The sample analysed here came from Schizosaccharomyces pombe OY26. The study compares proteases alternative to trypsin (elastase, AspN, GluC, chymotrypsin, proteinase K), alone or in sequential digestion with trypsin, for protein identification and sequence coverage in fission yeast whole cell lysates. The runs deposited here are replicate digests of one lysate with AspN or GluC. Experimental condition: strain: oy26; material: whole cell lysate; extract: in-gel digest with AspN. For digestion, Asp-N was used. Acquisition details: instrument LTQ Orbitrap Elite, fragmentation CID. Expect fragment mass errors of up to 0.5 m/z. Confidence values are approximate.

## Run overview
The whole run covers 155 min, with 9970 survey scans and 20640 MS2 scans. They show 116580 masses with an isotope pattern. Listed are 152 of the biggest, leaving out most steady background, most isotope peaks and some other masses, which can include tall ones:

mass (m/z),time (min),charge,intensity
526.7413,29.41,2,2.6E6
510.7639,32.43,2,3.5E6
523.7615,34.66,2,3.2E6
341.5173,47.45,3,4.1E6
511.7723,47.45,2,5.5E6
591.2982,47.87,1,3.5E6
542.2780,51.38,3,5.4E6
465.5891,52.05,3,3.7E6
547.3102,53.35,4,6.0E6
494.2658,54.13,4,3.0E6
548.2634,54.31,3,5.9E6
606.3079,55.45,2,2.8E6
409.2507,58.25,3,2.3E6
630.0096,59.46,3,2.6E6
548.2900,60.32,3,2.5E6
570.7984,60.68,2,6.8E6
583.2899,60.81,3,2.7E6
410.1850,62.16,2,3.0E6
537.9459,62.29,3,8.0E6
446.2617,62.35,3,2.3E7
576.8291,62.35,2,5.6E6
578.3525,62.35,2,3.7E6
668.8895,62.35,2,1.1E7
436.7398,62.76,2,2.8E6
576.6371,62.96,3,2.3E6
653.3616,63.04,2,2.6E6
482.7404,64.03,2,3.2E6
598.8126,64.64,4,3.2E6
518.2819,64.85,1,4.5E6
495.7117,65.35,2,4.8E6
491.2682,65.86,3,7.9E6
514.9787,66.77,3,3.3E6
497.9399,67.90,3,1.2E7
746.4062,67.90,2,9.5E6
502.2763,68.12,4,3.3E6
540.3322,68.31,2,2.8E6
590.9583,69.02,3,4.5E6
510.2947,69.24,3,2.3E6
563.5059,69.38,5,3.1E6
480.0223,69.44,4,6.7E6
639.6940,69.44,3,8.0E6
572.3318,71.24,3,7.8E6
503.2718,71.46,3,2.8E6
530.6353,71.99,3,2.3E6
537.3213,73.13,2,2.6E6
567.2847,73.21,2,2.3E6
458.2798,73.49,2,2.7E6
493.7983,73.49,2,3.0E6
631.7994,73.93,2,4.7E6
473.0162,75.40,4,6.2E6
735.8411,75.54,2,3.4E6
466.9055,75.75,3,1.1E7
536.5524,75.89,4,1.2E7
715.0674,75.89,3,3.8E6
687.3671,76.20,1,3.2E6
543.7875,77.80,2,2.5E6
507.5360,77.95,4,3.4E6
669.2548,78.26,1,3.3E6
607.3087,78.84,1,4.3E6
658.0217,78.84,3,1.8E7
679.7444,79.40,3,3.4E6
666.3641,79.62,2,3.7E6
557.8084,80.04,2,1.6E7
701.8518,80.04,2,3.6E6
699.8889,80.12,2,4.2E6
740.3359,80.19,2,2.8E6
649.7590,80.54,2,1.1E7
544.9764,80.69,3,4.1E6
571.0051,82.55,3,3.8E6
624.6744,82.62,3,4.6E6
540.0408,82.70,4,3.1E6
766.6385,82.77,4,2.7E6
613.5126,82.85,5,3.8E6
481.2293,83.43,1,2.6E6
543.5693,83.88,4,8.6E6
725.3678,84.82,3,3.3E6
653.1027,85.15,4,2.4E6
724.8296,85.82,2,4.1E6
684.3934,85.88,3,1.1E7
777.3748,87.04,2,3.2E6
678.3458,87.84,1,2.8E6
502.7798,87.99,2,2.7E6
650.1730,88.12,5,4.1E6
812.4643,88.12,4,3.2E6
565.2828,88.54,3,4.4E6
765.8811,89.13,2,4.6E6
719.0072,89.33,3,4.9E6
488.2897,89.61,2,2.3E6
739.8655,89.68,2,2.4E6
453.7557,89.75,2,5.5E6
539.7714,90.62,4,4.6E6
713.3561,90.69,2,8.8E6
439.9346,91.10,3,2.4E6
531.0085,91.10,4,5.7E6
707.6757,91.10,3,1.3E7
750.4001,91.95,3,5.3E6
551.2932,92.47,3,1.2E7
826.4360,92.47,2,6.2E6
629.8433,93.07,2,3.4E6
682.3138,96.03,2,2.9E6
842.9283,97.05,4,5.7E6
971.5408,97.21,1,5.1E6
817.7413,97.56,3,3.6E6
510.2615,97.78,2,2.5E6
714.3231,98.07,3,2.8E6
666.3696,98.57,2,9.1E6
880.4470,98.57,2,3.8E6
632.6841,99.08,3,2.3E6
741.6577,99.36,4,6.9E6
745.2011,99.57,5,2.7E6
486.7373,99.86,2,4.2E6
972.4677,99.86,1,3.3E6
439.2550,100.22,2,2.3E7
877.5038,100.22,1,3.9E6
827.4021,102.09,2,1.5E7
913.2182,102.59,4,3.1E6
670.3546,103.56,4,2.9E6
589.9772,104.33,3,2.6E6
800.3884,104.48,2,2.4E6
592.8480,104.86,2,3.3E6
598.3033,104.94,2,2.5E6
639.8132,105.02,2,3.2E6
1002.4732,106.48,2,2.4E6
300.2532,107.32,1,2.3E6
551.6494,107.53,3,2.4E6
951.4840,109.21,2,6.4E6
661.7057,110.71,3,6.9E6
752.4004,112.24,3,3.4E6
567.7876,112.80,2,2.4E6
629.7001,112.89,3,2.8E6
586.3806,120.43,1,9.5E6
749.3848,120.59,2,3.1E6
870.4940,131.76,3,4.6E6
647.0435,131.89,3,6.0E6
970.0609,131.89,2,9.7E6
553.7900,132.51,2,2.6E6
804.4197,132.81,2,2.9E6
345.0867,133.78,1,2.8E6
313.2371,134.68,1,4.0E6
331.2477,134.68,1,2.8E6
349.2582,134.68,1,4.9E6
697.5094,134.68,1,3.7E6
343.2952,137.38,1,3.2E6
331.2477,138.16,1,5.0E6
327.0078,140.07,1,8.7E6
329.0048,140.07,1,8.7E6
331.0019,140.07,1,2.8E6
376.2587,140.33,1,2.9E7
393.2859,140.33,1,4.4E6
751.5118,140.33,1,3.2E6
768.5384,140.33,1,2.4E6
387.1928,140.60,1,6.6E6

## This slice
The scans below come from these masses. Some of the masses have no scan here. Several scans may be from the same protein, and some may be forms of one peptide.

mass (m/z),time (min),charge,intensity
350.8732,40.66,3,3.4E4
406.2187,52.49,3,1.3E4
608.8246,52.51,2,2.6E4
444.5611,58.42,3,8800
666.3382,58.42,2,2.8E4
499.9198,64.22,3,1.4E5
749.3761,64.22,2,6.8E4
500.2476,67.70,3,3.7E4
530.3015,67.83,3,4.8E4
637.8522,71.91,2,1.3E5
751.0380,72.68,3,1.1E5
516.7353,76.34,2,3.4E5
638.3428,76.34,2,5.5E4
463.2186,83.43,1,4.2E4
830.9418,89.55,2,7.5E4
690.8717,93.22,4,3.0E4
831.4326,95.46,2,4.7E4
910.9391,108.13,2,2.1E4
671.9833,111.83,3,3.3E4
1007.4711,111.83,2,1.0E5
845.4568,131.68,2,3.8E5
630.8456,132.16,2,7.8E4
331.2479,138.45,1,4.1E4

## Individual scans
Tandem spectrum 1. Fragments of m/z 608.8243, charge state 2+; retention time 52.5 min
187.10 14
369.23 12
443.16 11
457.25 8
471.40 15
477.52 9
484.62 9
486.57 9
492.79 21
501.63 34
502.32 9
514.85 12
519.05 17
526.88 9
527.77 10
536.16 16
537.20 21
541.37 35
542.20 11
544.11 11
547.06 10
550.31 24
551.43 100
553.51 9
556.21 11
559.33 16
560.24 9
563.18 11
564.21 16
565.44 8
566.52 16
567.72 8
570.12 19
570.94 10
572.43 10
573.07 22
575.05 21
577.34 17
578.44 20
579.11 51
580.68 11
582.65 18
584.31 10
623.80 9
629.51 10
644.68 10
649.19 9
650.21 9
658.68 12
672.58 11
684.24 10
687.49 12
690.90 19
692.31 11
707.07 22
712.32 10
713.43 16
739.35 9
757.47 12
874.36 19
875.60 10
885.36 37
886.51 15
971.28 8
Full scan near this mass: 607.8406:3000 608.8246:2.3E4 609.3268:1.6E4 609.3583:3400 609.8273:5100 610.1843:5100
Assignment: DVKKLEEEGAV
Match probability: 0.99
Source protein: Protein arg11, mitochondrial (arg11, P31318)
Peak annotations:
  187.10 a2+
  471.40 b4+
  501.63 y9++
  551.43 y10++
  584.31 b5+
  713.43 b6+
  874.36 y8+

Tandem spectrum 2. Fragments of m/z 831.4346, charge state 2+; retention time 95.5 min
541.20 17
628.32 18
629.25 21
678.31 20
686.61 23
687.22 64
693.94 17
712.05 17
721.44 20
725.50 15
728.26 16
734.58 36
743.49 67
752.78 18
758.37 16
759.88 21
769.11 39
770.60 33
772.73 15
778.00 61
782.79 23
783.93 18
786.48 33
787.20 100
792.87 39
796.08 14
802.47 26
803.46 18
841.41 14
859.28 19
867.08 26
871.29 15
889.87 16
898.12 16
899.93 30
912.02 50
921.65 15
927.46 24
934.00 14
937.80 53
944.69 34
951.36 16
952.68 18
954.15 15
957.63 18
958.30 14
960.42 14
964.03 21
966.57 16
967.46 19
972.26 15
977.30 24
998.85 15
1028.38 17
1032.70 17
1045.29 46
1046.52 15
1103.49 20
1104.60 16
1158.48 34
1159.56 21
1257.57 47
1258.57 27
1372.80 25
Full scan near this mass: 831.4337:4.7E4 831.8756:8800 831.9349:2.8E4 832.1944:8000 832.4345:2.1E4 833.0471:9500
Assignment: DALTSAN(deam)GKSVIVDLSA
Match probability: 0.85
Source protein: Protein arg11, mitochondrial (arg11, P31318)
Peak annotations:
  541.20 b6-H2O+
  743.49 b15++
  841.41 b9-H2O+
  859.28 b9+
  1028.38 b11-NH3+
  1045.29 b11+
  1103.49 y11+
  1104.60 y11+ isotope
  1158.48 b12+
  1159.56 b12+ isotope
  1257.57 b13+
  1258.57 b13+ isotope
  1372.80 b14+

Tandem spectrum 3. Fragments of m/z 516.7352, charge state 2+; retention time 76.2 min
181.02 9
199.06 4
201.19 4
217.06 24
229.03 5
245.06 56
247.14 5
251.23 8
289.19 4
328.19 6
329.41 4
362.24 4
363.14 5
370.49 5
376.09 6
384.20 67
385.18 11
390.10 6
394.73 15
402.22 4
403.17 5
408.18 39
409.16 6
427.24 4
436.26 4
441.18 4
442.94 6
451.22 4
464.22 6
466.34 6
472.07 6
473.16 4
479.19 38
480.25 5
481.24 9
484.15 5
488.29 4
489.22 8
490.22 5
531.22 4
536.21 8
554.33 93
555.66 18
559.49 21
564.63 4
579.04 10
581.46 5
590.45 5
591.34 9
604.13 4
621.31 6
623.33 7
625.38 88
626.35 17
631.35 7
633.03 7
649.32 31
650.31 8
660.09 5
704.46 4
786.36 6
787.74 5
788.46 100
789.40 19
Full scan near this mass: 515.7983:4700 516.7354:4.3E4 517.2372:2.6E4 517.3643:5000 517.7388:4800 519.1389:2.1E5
Assignment: DEYAGIHLD
Match probability: 0.99
Source protein: Protein arg11, mitochondrial (arg11, P31318)
Peak annotations:
  217.06 a2+
  245.06 b2+
  247.14 y2+
  384.20 y3+
  385.18 y3+ isotope
  390.10 b3-H2O+
  394.73 y7++
  408.18 b3+
  409.16 b3+ isotope
  451.22 a4+
  479.19 b4+
  480.25 b4+ isotope
  536.21 b5+
  554.33 y5+
  621.31 a6+
  625.38 y6+
  626.35 y6+ isotope
  631.35 b6-H2O+
  649.32 b6+
  650.31 b6+ isotope
  786.36 b7+
  788.46 y7+
  789.40 y7+ isotope

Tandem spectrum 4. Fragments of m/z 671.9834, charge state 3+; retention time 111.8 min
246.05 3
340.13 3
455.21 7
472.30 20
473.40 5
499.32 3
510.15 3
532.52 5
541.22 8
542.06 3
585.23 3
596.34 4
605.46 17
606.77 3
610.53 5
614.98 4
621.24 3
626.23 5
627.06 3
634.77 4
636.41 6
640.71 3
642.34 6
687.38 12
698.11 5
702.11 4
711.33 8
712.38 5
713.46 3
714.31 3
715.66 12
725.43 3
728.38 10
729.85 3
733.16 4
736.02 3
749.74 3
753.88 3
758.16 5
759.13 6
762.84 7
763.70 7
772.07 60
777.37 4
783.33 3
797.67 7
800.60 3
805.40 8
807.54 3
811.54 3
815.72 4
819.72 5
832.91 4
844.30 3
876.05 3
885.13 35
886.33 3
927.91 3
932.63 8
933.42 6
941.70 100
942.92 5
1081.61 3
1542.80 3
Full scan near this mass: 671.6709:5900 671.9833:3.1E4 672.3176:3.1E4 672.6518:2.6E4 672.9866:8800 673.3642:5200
Assignment: DYRFEPSWQYGLPELN
Match probability: 0.99
Source protein: Protein arg11, mitochondrial (arg11, P31318)
Peak annotations:
  246.05 y2+
  455.21 y4-NH3+
  472.30 y4+
  473.40 y4+ isotope
  541.22 b8++
  585.23 y5+
  605.46 b9++
  642.34 y6+
  711.33 b5+
  715.66 b11++
  772.07 b12++
  805.40 y7+
  885.13 b14++
  941.70 b15++
  1081.61 b8+
  1542.80 b12+

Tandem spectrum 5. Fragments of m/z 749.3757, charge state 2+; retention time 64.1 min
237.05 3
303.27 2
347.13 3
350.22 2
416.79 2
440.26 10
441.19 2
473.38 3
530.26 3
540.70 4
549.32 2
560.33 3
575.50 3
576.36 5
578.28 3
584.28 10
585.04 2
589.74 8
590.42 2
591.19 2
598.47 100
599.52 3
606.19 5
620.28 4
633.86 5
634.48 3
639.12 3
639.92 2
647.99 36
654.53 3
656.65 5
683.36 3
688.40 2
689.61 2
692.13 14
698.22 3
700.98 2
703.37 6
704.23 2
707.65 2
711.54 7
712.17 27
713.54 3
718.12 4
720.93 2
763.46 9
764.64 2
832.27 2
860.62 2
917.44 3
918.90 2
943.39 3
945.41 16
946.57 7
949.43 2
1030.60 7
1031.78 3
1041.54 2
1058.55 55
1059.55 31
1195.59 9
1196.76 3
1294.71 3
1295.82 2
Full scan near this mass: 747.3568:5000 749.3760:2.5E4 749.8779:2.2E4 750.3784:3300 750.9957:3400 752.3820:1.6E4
Assignment: DRYNGEPLIHVQG
Match probability: 0.99
Source protein: Protein arg11, mitochondrial (arg11, P31318)
Peak annotations:
  303.27 y3+
  440.26 y4+
  441.19 y4+ isotope
  549.32 b4+
  578.28 a5+
  598.47 b10++
  606.19 b5+
  647.99 b11++
  692.13 y12++
  712.17 b12++
  763.46 y7+
  764.64 y7+ isotope
  917.44 a8+
  945.41 b8+
  946.57 b8+ isotope
  949.43 y9+
  1041.54 b9-NH3+
  1058.55 b9+
  1059.55 b9+ isotope
  1195.59 b10+
  1196.76 b10+ isotope
  1294.71 b11+
  1295.82 b11+ isotope

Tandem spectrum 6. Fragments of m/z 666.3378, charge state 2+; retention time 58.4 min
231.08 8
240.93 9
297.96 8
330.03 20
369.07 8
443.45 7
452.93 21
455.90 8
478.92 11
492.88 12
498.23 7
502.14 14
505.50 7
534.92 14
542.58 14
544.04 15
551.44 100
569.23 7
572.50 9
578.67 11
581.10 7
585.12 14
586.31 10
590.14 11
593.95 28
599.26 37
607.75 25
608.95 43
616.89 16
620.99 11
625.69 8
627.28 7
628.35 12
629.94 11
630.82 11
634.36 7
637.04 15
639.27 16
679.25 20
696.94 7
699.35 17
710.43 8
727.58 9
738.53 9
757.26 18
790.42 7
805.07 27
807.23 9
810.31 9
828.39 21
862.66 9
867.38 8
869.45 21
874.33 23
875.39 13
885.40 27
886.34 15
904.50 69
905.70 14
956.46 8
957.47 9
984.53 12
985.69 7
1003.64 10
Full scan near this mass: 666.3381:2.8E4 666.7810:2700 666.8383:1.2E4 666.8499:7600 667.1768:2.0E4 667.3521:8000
Compared with scan 1, the neutral mass is about 115.03 Da heavier. Recurring here: that scan's y8+ and y10++. Moved by the same mass: scan 1's b5+ to 699.35 (b6+ here), b6+ to 828.39 (b7+ here).
Assignment: DDVKKLEEEGAV
Match probability: 0.99
Source protein: Protein arg11, mitochondrial (arg11, P31318)
Peak annotations:
  231.08 b2+
  330.03 b3+
  551.44 y10++
  569.23 b5-NH3+
  608.95 y11++
  699.35 b6+
  810.31 b7-H2O+
  828.39 b7+
  874.33 y8+
  875.39 y8+ isotope
  957.47 b8+

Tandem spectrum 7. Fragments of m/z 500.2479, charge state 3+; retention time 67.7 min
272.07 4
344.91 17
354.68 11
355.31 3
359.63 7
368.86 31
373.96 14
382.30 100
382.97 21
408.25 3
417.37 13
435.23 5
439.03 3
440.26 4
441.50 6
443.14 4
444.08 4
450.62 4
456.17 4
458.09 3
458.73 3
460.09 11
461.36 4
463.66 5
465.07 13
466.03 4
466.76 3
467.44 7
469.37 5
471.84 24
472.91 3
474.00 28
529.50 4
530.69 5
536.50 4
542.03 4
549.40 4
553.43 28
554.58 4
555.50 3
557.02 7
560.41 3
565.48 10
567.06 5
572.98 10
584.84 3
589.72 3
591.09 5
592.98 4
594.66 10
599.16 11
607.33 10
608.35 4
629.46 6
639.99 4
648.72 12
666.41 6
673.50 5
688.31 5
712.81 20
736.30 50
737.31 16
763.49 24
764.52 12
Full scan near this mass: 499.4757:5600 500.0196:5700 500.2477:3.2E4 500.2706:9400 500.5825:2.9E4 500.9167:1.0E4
Assignment: DRYN(deam)GEPLIHVQG
Match probability: 0.90
Source protein: Protein arg11, mitochondrial (arg11, P31318)
Peak annotations:
  368.86 b6++
  382.30 y7++
  417.37 b7++ or b3-H2O+
  435.23 b3+
  440.26 y4+
  474.00 b8++
  553.43 y5+
  554.58 y5+ isotope
  599.16 b10++
  607.33 b5+
  608.35 b5+ isotope
  648.72 b11++
  666.41 y6+
  712.81 b12++
  736.30 b6+
  737.31 b6+ isotope
  763.49 y7+
  764.52 y7+ isotope

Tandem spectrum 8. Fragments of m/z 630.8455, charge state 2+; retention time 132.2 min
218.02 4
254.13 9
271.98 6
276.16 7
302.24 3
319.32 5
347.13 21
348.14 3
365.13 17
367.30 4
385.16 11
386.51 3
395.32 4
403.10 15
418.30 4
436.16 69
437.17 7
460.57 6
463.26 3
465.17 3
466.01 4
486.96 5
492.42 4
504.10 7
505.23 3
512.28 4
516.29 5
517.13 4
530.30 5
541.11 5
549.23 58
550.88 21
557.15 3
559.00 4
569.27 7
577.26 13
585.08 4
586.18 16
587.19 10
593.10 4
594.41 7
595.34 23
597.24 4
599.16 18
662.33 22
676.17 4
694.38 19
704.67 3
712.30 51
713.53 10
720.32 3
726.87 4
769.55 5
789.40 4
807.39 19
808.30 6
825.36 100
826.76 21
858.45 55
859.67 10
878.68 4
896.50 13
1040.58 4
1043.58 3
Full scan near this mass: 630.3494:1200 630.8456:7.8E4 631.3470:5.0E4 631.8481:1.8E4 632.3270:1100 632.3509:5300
Assignment: DSSLPVLLAFGAA
Match probability: 0.99
Source protein: Protein arg11, mitochondrial (arg11, P31318)
Peak annotations:
  218.02 y3+
  271.98 b3-H2O+
  347.13 y4-H2O+
  365.13 y4+
  385.16 b4-H2O+
  403.10 b4+
  436.16 y5+
  437.17 y5+ isotope
  549.23 y6+
  599.16 b6+
  662.33 y7+
  694.38 b7-H2O+
  712.30 b7+
  807.39 b8-H2O+
  808.30 b8-H2O+ isotope
  825.36 b8+
  858.45 y9+
  896.50 b9+
  1040.58 y11-H2O+
  1043.58 b10+

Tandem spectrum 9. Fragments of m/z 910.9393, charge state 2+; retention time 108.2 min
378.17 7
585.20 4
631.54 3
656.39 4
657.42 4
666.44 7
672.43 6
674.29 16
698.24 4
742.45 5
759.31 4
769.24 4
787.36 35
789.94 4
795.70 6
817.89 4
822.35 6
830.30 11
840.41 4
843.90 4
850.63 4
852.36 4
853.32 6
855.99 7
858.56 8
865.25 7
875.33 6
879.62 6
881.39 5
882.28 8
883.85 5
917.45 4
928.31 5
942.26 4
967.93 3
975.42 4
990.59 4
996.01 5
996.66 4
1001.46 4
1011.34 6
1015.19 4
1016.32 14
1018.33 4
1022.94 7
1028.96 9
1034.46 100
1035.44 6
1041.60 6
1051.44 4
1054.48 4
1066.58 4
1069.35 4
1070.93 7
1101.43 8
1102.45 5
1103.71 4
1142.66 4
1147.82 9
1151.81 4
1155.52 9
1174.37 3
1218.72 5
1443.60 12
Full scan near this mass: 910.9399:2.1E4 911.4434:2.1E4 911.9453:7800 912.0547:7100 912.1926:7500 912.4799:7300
Assignment: DAWVMALPN(deam)GVC(cam)KPYV
Match probability: 0.95
Source protein: Protein arg11, mitochondrial (arg11, P31318)
Peak annotations:
  378.17 y3+
  585.20 b5-H2O+
  656.39 b6-H2O+
  666.44 y5+
  674.29 b6+
  759.31 a7+
  769.24 b7-H2O+
  787.36 b7+
  817.89 y14++
  822.35 y7+
  1034.46 y9+
  1035.44 y9+ isotope
  1155.52 b11+
  1218.72 y11+
  1443.60 b13+

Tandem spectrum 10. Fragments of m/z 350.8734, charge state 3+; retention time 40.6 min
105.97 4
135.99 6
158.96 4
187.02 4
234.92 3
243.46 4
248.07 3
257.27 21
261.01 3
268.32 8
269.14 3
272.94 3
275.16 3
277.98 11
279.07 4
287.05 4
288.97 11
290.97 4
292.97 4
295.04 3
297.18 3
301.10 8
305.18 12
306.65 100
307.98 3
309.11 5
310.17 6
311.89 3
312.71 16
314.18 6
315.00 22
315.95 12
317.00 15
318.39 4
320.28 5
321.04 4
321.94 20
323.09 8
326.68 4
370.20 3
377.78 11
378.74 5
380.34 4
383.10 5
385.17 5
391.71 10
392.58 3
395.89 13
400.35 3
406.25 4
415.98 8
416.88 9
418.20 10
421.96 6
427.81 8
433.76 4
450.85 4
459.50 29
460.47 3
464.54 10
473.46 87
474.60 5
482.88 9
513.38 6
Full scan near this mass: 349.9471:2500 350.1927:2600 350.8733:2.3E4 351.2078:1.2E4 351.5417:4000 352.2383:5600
Assignment: DRKLRIYS
Match probability: 0.70
Source protein: Protein arg11, mitochondrial (arg11, P31318), if the peptide is right
Peak annotations:
  105.97 y1+
  135.99 imm(Y)
  257.27 b4++
  306.65 y7-H2O+++
  312.71 y7+++
  391.71 b6++
  400.35 b3+
  473.46 b7++
  513.38 b4+

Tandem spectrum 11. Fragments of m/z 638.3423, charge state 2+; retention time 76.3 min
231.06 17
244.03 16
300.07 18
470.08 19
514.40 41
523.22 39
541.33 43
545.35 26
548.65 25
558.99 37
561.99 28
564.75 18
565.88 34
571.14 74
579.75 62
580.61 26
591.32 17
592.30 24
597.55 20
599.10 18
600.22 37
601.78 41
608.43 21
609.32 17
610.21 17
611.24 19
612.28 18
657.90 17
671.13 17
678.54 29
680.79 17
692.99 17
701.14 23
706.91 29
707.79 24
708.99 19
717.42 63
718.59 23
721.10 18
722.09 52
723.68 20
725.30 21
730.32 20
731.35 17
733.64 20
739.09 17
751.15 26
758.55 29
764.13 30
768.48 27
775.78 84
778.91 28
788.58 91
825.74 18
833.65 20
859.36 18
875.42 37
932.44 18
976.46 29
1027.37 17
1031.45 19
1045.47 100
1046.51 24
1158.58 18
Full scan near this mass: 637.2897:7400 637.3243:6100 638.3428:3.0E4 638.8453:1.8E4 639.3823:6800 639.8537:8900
Relative to scan 2, this peptide measures about 386.18 Da lighter. Shared peaks include that scan's b9+, b11+ and b12+. Moved by the same mass: that scan's y11+ to 717.42 (y7+ here).
Assignment: DALTSAN(deam)GKSVIV
Match probability: 0.90
Source protein: Protein arg11, mitochondrial (arg11, P31318)
Peak annotations:
  231.06 y2+
  300.07 b3+
  470.08 b5-H2O+
  523.22 b11++
  545.35 y5+
  579.75 b12++
  717.42 y7+
  718.59 y7+ isotope
  788.58 y8+
  859.36 b9+
  875.42 y9+
  976.46 y10+
  1027.37 b11-H2O+
  1045.47 b11+
  1046.51 b11+ isotope
  1158.58 b12+

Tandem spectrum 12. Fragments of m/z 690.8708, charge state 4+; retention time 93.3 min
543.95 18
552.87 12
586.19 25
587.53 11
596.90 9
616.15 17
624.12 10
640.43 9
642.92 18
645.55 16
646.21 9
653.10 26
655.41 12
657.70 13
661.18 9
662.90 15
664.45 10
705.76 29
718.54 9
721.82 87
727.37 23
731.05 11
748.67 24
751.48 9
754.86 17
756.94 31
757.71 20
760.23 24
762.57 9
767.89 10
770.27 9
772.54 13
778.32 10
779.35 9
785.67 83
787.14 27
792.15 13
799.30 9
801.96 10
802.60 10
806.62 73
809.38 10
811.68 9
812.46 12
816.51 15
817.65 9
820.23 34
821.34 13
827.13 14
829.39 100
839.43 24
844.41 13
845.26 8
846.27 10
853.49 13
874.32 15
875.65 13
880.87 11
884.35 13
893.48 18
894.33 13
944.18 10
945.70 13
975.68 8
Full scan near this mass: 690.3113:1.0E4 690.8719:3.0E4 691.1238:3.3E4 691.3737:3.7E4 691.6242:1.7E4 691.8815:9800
Assignment: DLQKELFTESGAGTLISRGFVINKH
Match probability: 0.90
Source protein: Protein arg11, mitochondrial (arg11, P31318)
Peak annotations:
  721.82 y13++
  727.37 b6+
  756.94 y14++
  785.67 y15++
  829.39 y16++
  874.32 b7+
  893.48 y17++
  944.18 y18++

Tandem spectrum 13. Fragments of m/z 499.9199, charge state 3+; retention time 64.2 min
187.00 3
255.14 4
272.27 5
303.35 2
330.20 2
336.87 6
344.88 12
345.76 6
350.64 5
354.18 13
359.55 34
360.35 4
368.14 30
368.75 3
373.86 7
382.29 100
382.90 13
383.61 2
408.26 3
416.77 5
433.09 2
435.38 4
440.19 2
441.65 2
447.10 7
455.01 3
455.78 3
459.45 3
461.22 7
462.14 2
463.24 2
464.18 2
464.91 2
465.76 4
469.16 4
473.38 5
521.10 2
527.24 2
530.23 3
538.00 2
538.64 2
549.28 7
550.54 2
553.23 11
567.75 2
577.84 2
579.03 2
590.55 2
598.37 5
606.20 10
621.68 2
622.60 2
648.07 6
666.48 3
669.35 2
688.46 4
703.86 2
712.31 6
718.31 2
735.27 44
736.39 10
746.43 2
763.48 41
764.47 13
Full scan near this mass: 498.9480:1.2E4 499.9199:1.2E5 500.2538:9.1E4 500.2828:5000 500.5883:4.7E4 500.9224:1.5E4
Same neutral mass as scan 5, in a different charge state and at about the same time. The peaks in common include that scan's b4+, b5+, b10++ and y7+.
Assignment: DRYNGEPLIHVQG
Match probability: 0.99
Source protein: Protein arg11, mitochondrial (arg11, P31318)
Peak annotations:
  255.14 b2-NH3+
  272.27 b2+
  359.55 b6-H2O++ or b6-NH3++
  368.14 b6++
  382.29 y7++
  416.77 b7++
  473.38 b8++
  549.28 b4+
  553.23 y5+
  598.37 b10++
  606.20 b5+
  666.48 y6+
  735.27 b6+
  736.39 b6+ isotope
  763.48 y7+
  764.47 y7+ isotope

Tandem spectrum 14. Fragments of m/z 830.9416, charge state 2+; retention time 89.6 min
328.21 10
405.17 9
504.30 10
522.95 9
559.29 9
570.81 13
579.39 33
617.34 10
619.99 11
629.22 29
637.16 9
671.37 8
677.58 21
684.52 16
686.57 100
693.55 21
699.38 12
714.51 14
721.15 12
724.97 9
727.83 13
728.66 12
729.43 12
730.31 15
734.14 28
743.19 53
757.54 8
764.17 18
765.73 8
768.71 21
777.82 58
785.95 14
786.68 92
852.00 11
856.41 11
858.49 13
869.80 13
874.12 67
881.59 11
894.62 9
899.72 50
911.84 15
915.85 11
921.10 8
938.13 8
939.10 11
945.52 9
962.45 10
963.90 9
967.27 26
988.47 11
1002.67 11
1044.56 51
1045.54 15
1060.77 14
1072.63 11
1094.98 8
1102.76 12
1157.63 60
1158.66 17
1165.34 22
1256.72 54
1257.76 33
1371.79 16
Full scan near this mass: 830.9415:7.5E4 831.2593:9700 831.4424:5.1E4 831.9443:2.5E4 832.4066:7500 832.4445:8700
Compared with scan 11, the neutral mass is about 385.20 Da heavier. The peaks in common include scan 11's b11++ and b12++. Moved by the same mass: scan 11's y7+ to 1102.76 (y11+ here).
Assignment: DALTSANGKSVIVDLSA
Match probability: 0.99
Source protein: Protein arg11, mitochondrial (arg11, P31318)
Peak annotations:
  405.17 y4+
  504.30 y5+
  522.95 b11++
  559.29 b6+
  579.39 b12++
  617.34 y6+
  686.57 b14++
  730.31 b8+
  743.19 b15++
  786.68 b16++
  858.49 b9+
  945.52 b10+
  988.47 y10+
  1044.56 b11+
  1045.54 b11+ isotope
  1102.76 y11+
  1157.63 b12+
  1158.66 b12+ isotope
  1256.72 b13+
  1257.76 b13+ isotope
  1371.79 b14+

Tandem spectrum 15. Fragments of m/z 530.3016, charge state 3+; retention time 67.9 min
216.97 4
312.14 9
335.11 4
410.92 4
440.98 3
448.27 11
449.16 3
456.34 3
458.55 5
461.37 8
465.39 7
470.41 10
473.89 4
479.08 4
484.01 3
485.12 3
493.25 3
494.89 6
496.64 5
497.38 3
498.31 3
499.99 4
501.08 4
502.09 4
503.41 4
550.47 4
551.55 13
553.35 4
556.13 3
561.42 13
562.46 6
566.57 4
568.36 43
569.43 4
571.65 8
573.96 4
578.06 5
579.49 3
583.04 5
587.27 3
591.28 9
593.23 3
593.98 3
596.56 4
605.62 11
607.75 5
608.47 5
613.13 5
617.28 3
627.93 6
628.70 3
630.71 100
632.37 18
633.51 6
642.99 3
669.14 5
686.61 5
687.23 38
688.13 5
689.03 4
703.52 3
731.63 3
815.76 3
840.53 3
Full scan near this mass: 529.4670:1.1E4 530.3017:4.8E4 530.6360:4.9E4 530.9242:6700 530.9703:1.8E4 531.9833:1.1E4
Assignment: DTLPRTSSVAIISTK
Match probability: 0.99
Source protein: Protein arg11, mitochondrial (arg11, P31318)
Peak annotations:
  312.14 b3-H2O+
  335.11 y3+
  448.27 y4+
  449.16 y4+ isotope
  470.41 b9-H2O++
  561.42 y5+
  562.46 y5+ isotope
  571.65 b11++
  630.71 y12++
  632.37 y6+
  633.51 y6+ isotope
  687.23 y13++

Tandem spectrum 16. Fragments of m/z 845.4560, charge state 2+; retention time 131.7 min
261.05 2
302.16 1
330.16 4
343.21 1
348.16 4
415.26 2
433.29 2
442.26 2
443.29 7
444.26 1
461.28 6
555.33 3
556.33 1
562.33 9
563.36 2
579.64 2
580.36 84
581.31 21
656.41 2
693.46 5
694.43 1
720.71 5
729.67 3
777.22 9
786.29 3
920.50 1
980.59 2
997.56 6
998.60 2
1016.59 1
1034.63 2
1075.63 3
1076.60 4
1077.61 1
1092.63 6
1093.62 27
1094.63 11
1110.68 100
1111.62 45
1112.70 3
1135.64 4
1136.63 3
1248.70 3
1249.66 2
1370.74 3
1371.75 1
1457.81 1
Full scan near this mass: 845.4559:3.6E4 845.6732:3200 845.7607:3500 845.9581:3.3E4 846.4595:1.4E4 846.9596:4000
Assignment: DLNVLTNNLIPYSLT
Match probability: 0.99
Source protein: Protein arg11, mitochondrial (arg11, P31318)
Peak annotations:
  343.21 b3+
  442.26 b4+
  555.33 b5+
  562.33 y5-H2O+
  563.36 y5-H2O+ isotope
  580.36 y5+
  581.31 y5+ isotope
  656.41 b6+
  693.46 y6+
  694.43 y6+ isotope
  980.59 b9-NH3+
  997.56 b9+
  998.60 b9+ isotope
  1016.59 y9-H2O+
  1092.63 b10-H2O+
  1093.62 b10-NH3+
  1094.63 b10-NH3+ isotope
  1110.68 b10+
  1111.62 b10+ isotope
  1135.64 y10+
  1136.63 y10+ isotope
  1248.70 y11+
  1249.66 y11+ isotope
  1370.74 b12+
  1371.75 b12+ isotope
  1457.81 b13+

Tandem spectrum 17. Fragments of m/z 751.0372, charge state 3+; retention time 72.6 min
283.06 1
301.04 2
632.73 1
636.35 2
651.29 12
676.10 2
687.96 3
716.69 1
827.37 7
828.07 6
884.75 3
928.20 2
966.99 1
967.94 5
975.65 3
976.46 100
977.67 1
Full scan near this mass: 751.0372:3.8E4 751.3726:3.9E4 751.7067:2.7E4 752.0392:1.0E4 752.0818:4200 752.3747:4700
Assignment: DGQPSIFGVSGYSGAGTKPSPKN
Match probability: 0.60
Source protein: Protein arg11, mitochondrial (arg11, P31318), if the peptide is right
Peak annotations:
  301.04 b3+
  651.29 y20+++
  676.10 y14++
  827.37 y17++
  976.46 y20++

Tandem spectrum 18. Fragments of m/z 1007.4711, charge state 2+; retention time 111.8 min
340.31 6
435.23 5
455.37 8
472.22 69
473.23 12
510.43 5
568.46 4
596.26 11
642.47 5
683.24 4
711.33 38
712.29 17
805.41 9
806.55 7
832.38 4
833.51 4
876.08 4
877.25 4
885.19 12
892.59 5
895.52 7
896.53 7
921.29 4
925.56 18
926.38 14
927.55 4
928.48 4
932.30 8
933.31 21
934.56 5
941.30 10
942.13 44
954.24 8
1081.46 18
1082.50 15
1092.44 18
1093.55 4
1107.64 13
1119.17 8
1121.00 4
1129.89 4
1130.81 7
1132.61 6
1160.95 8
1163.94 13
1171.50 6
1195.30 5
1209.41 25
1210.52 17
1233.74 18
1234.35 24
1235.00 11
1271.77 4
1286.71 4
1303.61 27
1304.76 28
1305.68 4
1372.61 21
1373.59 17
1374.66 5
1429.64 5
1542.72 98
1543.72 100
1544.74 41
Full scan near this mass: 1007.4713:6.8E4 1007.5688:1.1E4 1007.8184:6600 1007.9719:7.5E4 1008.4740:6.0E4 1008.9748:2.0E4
The same neutral mass as scan 4, at another charge and at about the same time. Shared peaks include scan 4's b5+, b8+, b12+, b14++, y4+, y6+ and y7+.
Assignment: DYRFEPSWQYGLPELN
Match probability: 0.99
Source protein: Protein arg11, mitochondrial (arg11, P31318)
Peak annotations:
  435.23 b3+
  472.22 y4+
  473.23 y4+ isotope
  642.47 y6+
  683.24 a5+
  711.33 b5+
  712.29 b5+ isotope
  805.41 y7+
  877.25 b7-H2O+
  885.19 b14++
  895.52 b7+
  933.31 y8+
  1081.46 b8+
  1082.50 b8+ isotope
  1209.41 b9+
  1210.52 b9+ isotope
  1286.71 y11-NH3+
  1303.61 y11+
  1304.76 y11+ isotope
  1372.61 b10+
  1373.59 b10+ isotope
  1429.64 b11+
  1542.72 b12+
  1543.72 b12+ isotope

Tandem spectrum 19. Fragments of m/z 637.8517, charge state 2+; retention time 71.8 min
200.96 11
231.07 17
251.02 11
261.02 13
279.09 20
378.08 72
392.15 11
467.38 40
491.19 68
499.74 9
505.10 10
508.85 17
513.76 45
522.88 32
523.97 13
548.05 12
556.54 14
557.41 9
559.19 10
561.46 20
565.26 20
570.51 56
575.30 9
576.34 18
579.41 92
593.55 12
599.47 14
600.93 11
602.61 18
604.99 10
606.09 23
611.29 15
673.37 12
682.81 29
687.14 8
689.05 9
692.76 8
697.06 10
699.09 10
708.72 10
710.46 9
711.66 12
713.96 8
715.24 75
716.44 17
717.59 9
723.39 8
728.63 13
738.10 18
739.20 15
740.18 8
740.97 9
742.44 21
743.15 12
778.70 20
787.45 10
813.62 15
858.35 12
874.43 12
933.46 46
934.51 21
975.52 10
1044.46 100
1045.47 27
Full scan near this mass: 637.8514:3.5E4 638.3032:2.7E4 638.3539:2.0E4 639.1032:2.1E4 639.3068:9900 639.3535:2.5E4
Compared with scan 11, this peptide measures about 0.98 Da lighter. Recurring here: scan 11's b11++, b12++ and y2+.
Assignment: DALTSANGKSVIV
Match probability: 0.99
Source protein: Protein arg11, mitochondrial (arg11, P31318)
Peak annotations:
  231.07 y2+
  522.88 b11++
  559.19 b6+
  579.41 b12++
  673.37 b7+
  787.45 y8+
  858.35 b9+
  874.43 y9+
  975.52 y10+
  1044.46 b11+
  1045.47 b11+ isotope

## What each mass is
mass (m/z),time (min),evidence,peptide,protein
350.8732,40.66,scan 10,DRKLRIYS (uncertain),"arg11, if the peptide is right"
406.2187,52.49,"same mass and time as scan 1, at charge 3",DVKKLEEEGAV,arg11
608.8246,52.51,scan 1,DVKKLEEEGAV,arg11
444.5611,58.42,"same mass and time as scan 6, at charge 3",DDVKKLEEEGAV,arg11
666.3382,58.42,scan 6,DDVKKLEEEGAV,arg11
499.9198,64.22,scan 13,DRYNGEPLIHVQG,arg11
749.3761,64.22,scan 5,DRYNGEPLIHVQG,arg11
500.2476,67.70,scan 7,DRYN(deam)GEPLIHVQG,arg11
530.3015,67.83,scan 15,DTLPRTSSVAIISTK,arg11
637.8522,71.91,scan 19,DALTSANGKSVIV,arg11
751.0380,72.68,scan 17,DGQPSIFGVSGYSGAGTKPSPKN (uncertain),"arg11, if the peptide is right"
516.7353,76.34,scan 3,DEYAGIHLD,arg11
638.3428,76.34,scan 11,DALTSAN(deam)GKSVIV,arg11
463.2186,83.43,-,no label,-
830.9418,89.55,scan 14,DALTSANGKSVIVDLSA,arg11
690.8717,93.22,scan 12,DLQKELFTESGAGTLISRGFVINKH,arg11
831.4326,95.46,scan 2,DALTSAN(deam)GKSVIVDLSA,arg11
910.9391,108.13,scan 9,DAWVMALPN(deam)GVC(cam)KPYV,arg11
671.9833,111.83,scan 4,DYRFEPSWQYGLPELN,arg11
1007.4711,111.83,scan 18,DYRFEPSWQYGLPELN,arg11
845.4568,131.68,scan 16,DLNVLTNNLIPYSLT,arg11
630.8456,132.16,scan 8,DSSLPVLLAFGAA,arg11
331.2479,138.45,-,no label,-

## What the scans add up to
- Scans 1, 2, 3, 4, 5, 6, 7, 8, 9, 11, 12, 13, 14, 15, 16, 18 and 19: 12 peptides of Protein arg11, mitochondrial (arg11, P31318). These scans cover residues 312-351, 409-421, 627-687, 743-757, 809-821 and 877-885 of its 885 residues. Scans 10 and 17 may belong here too.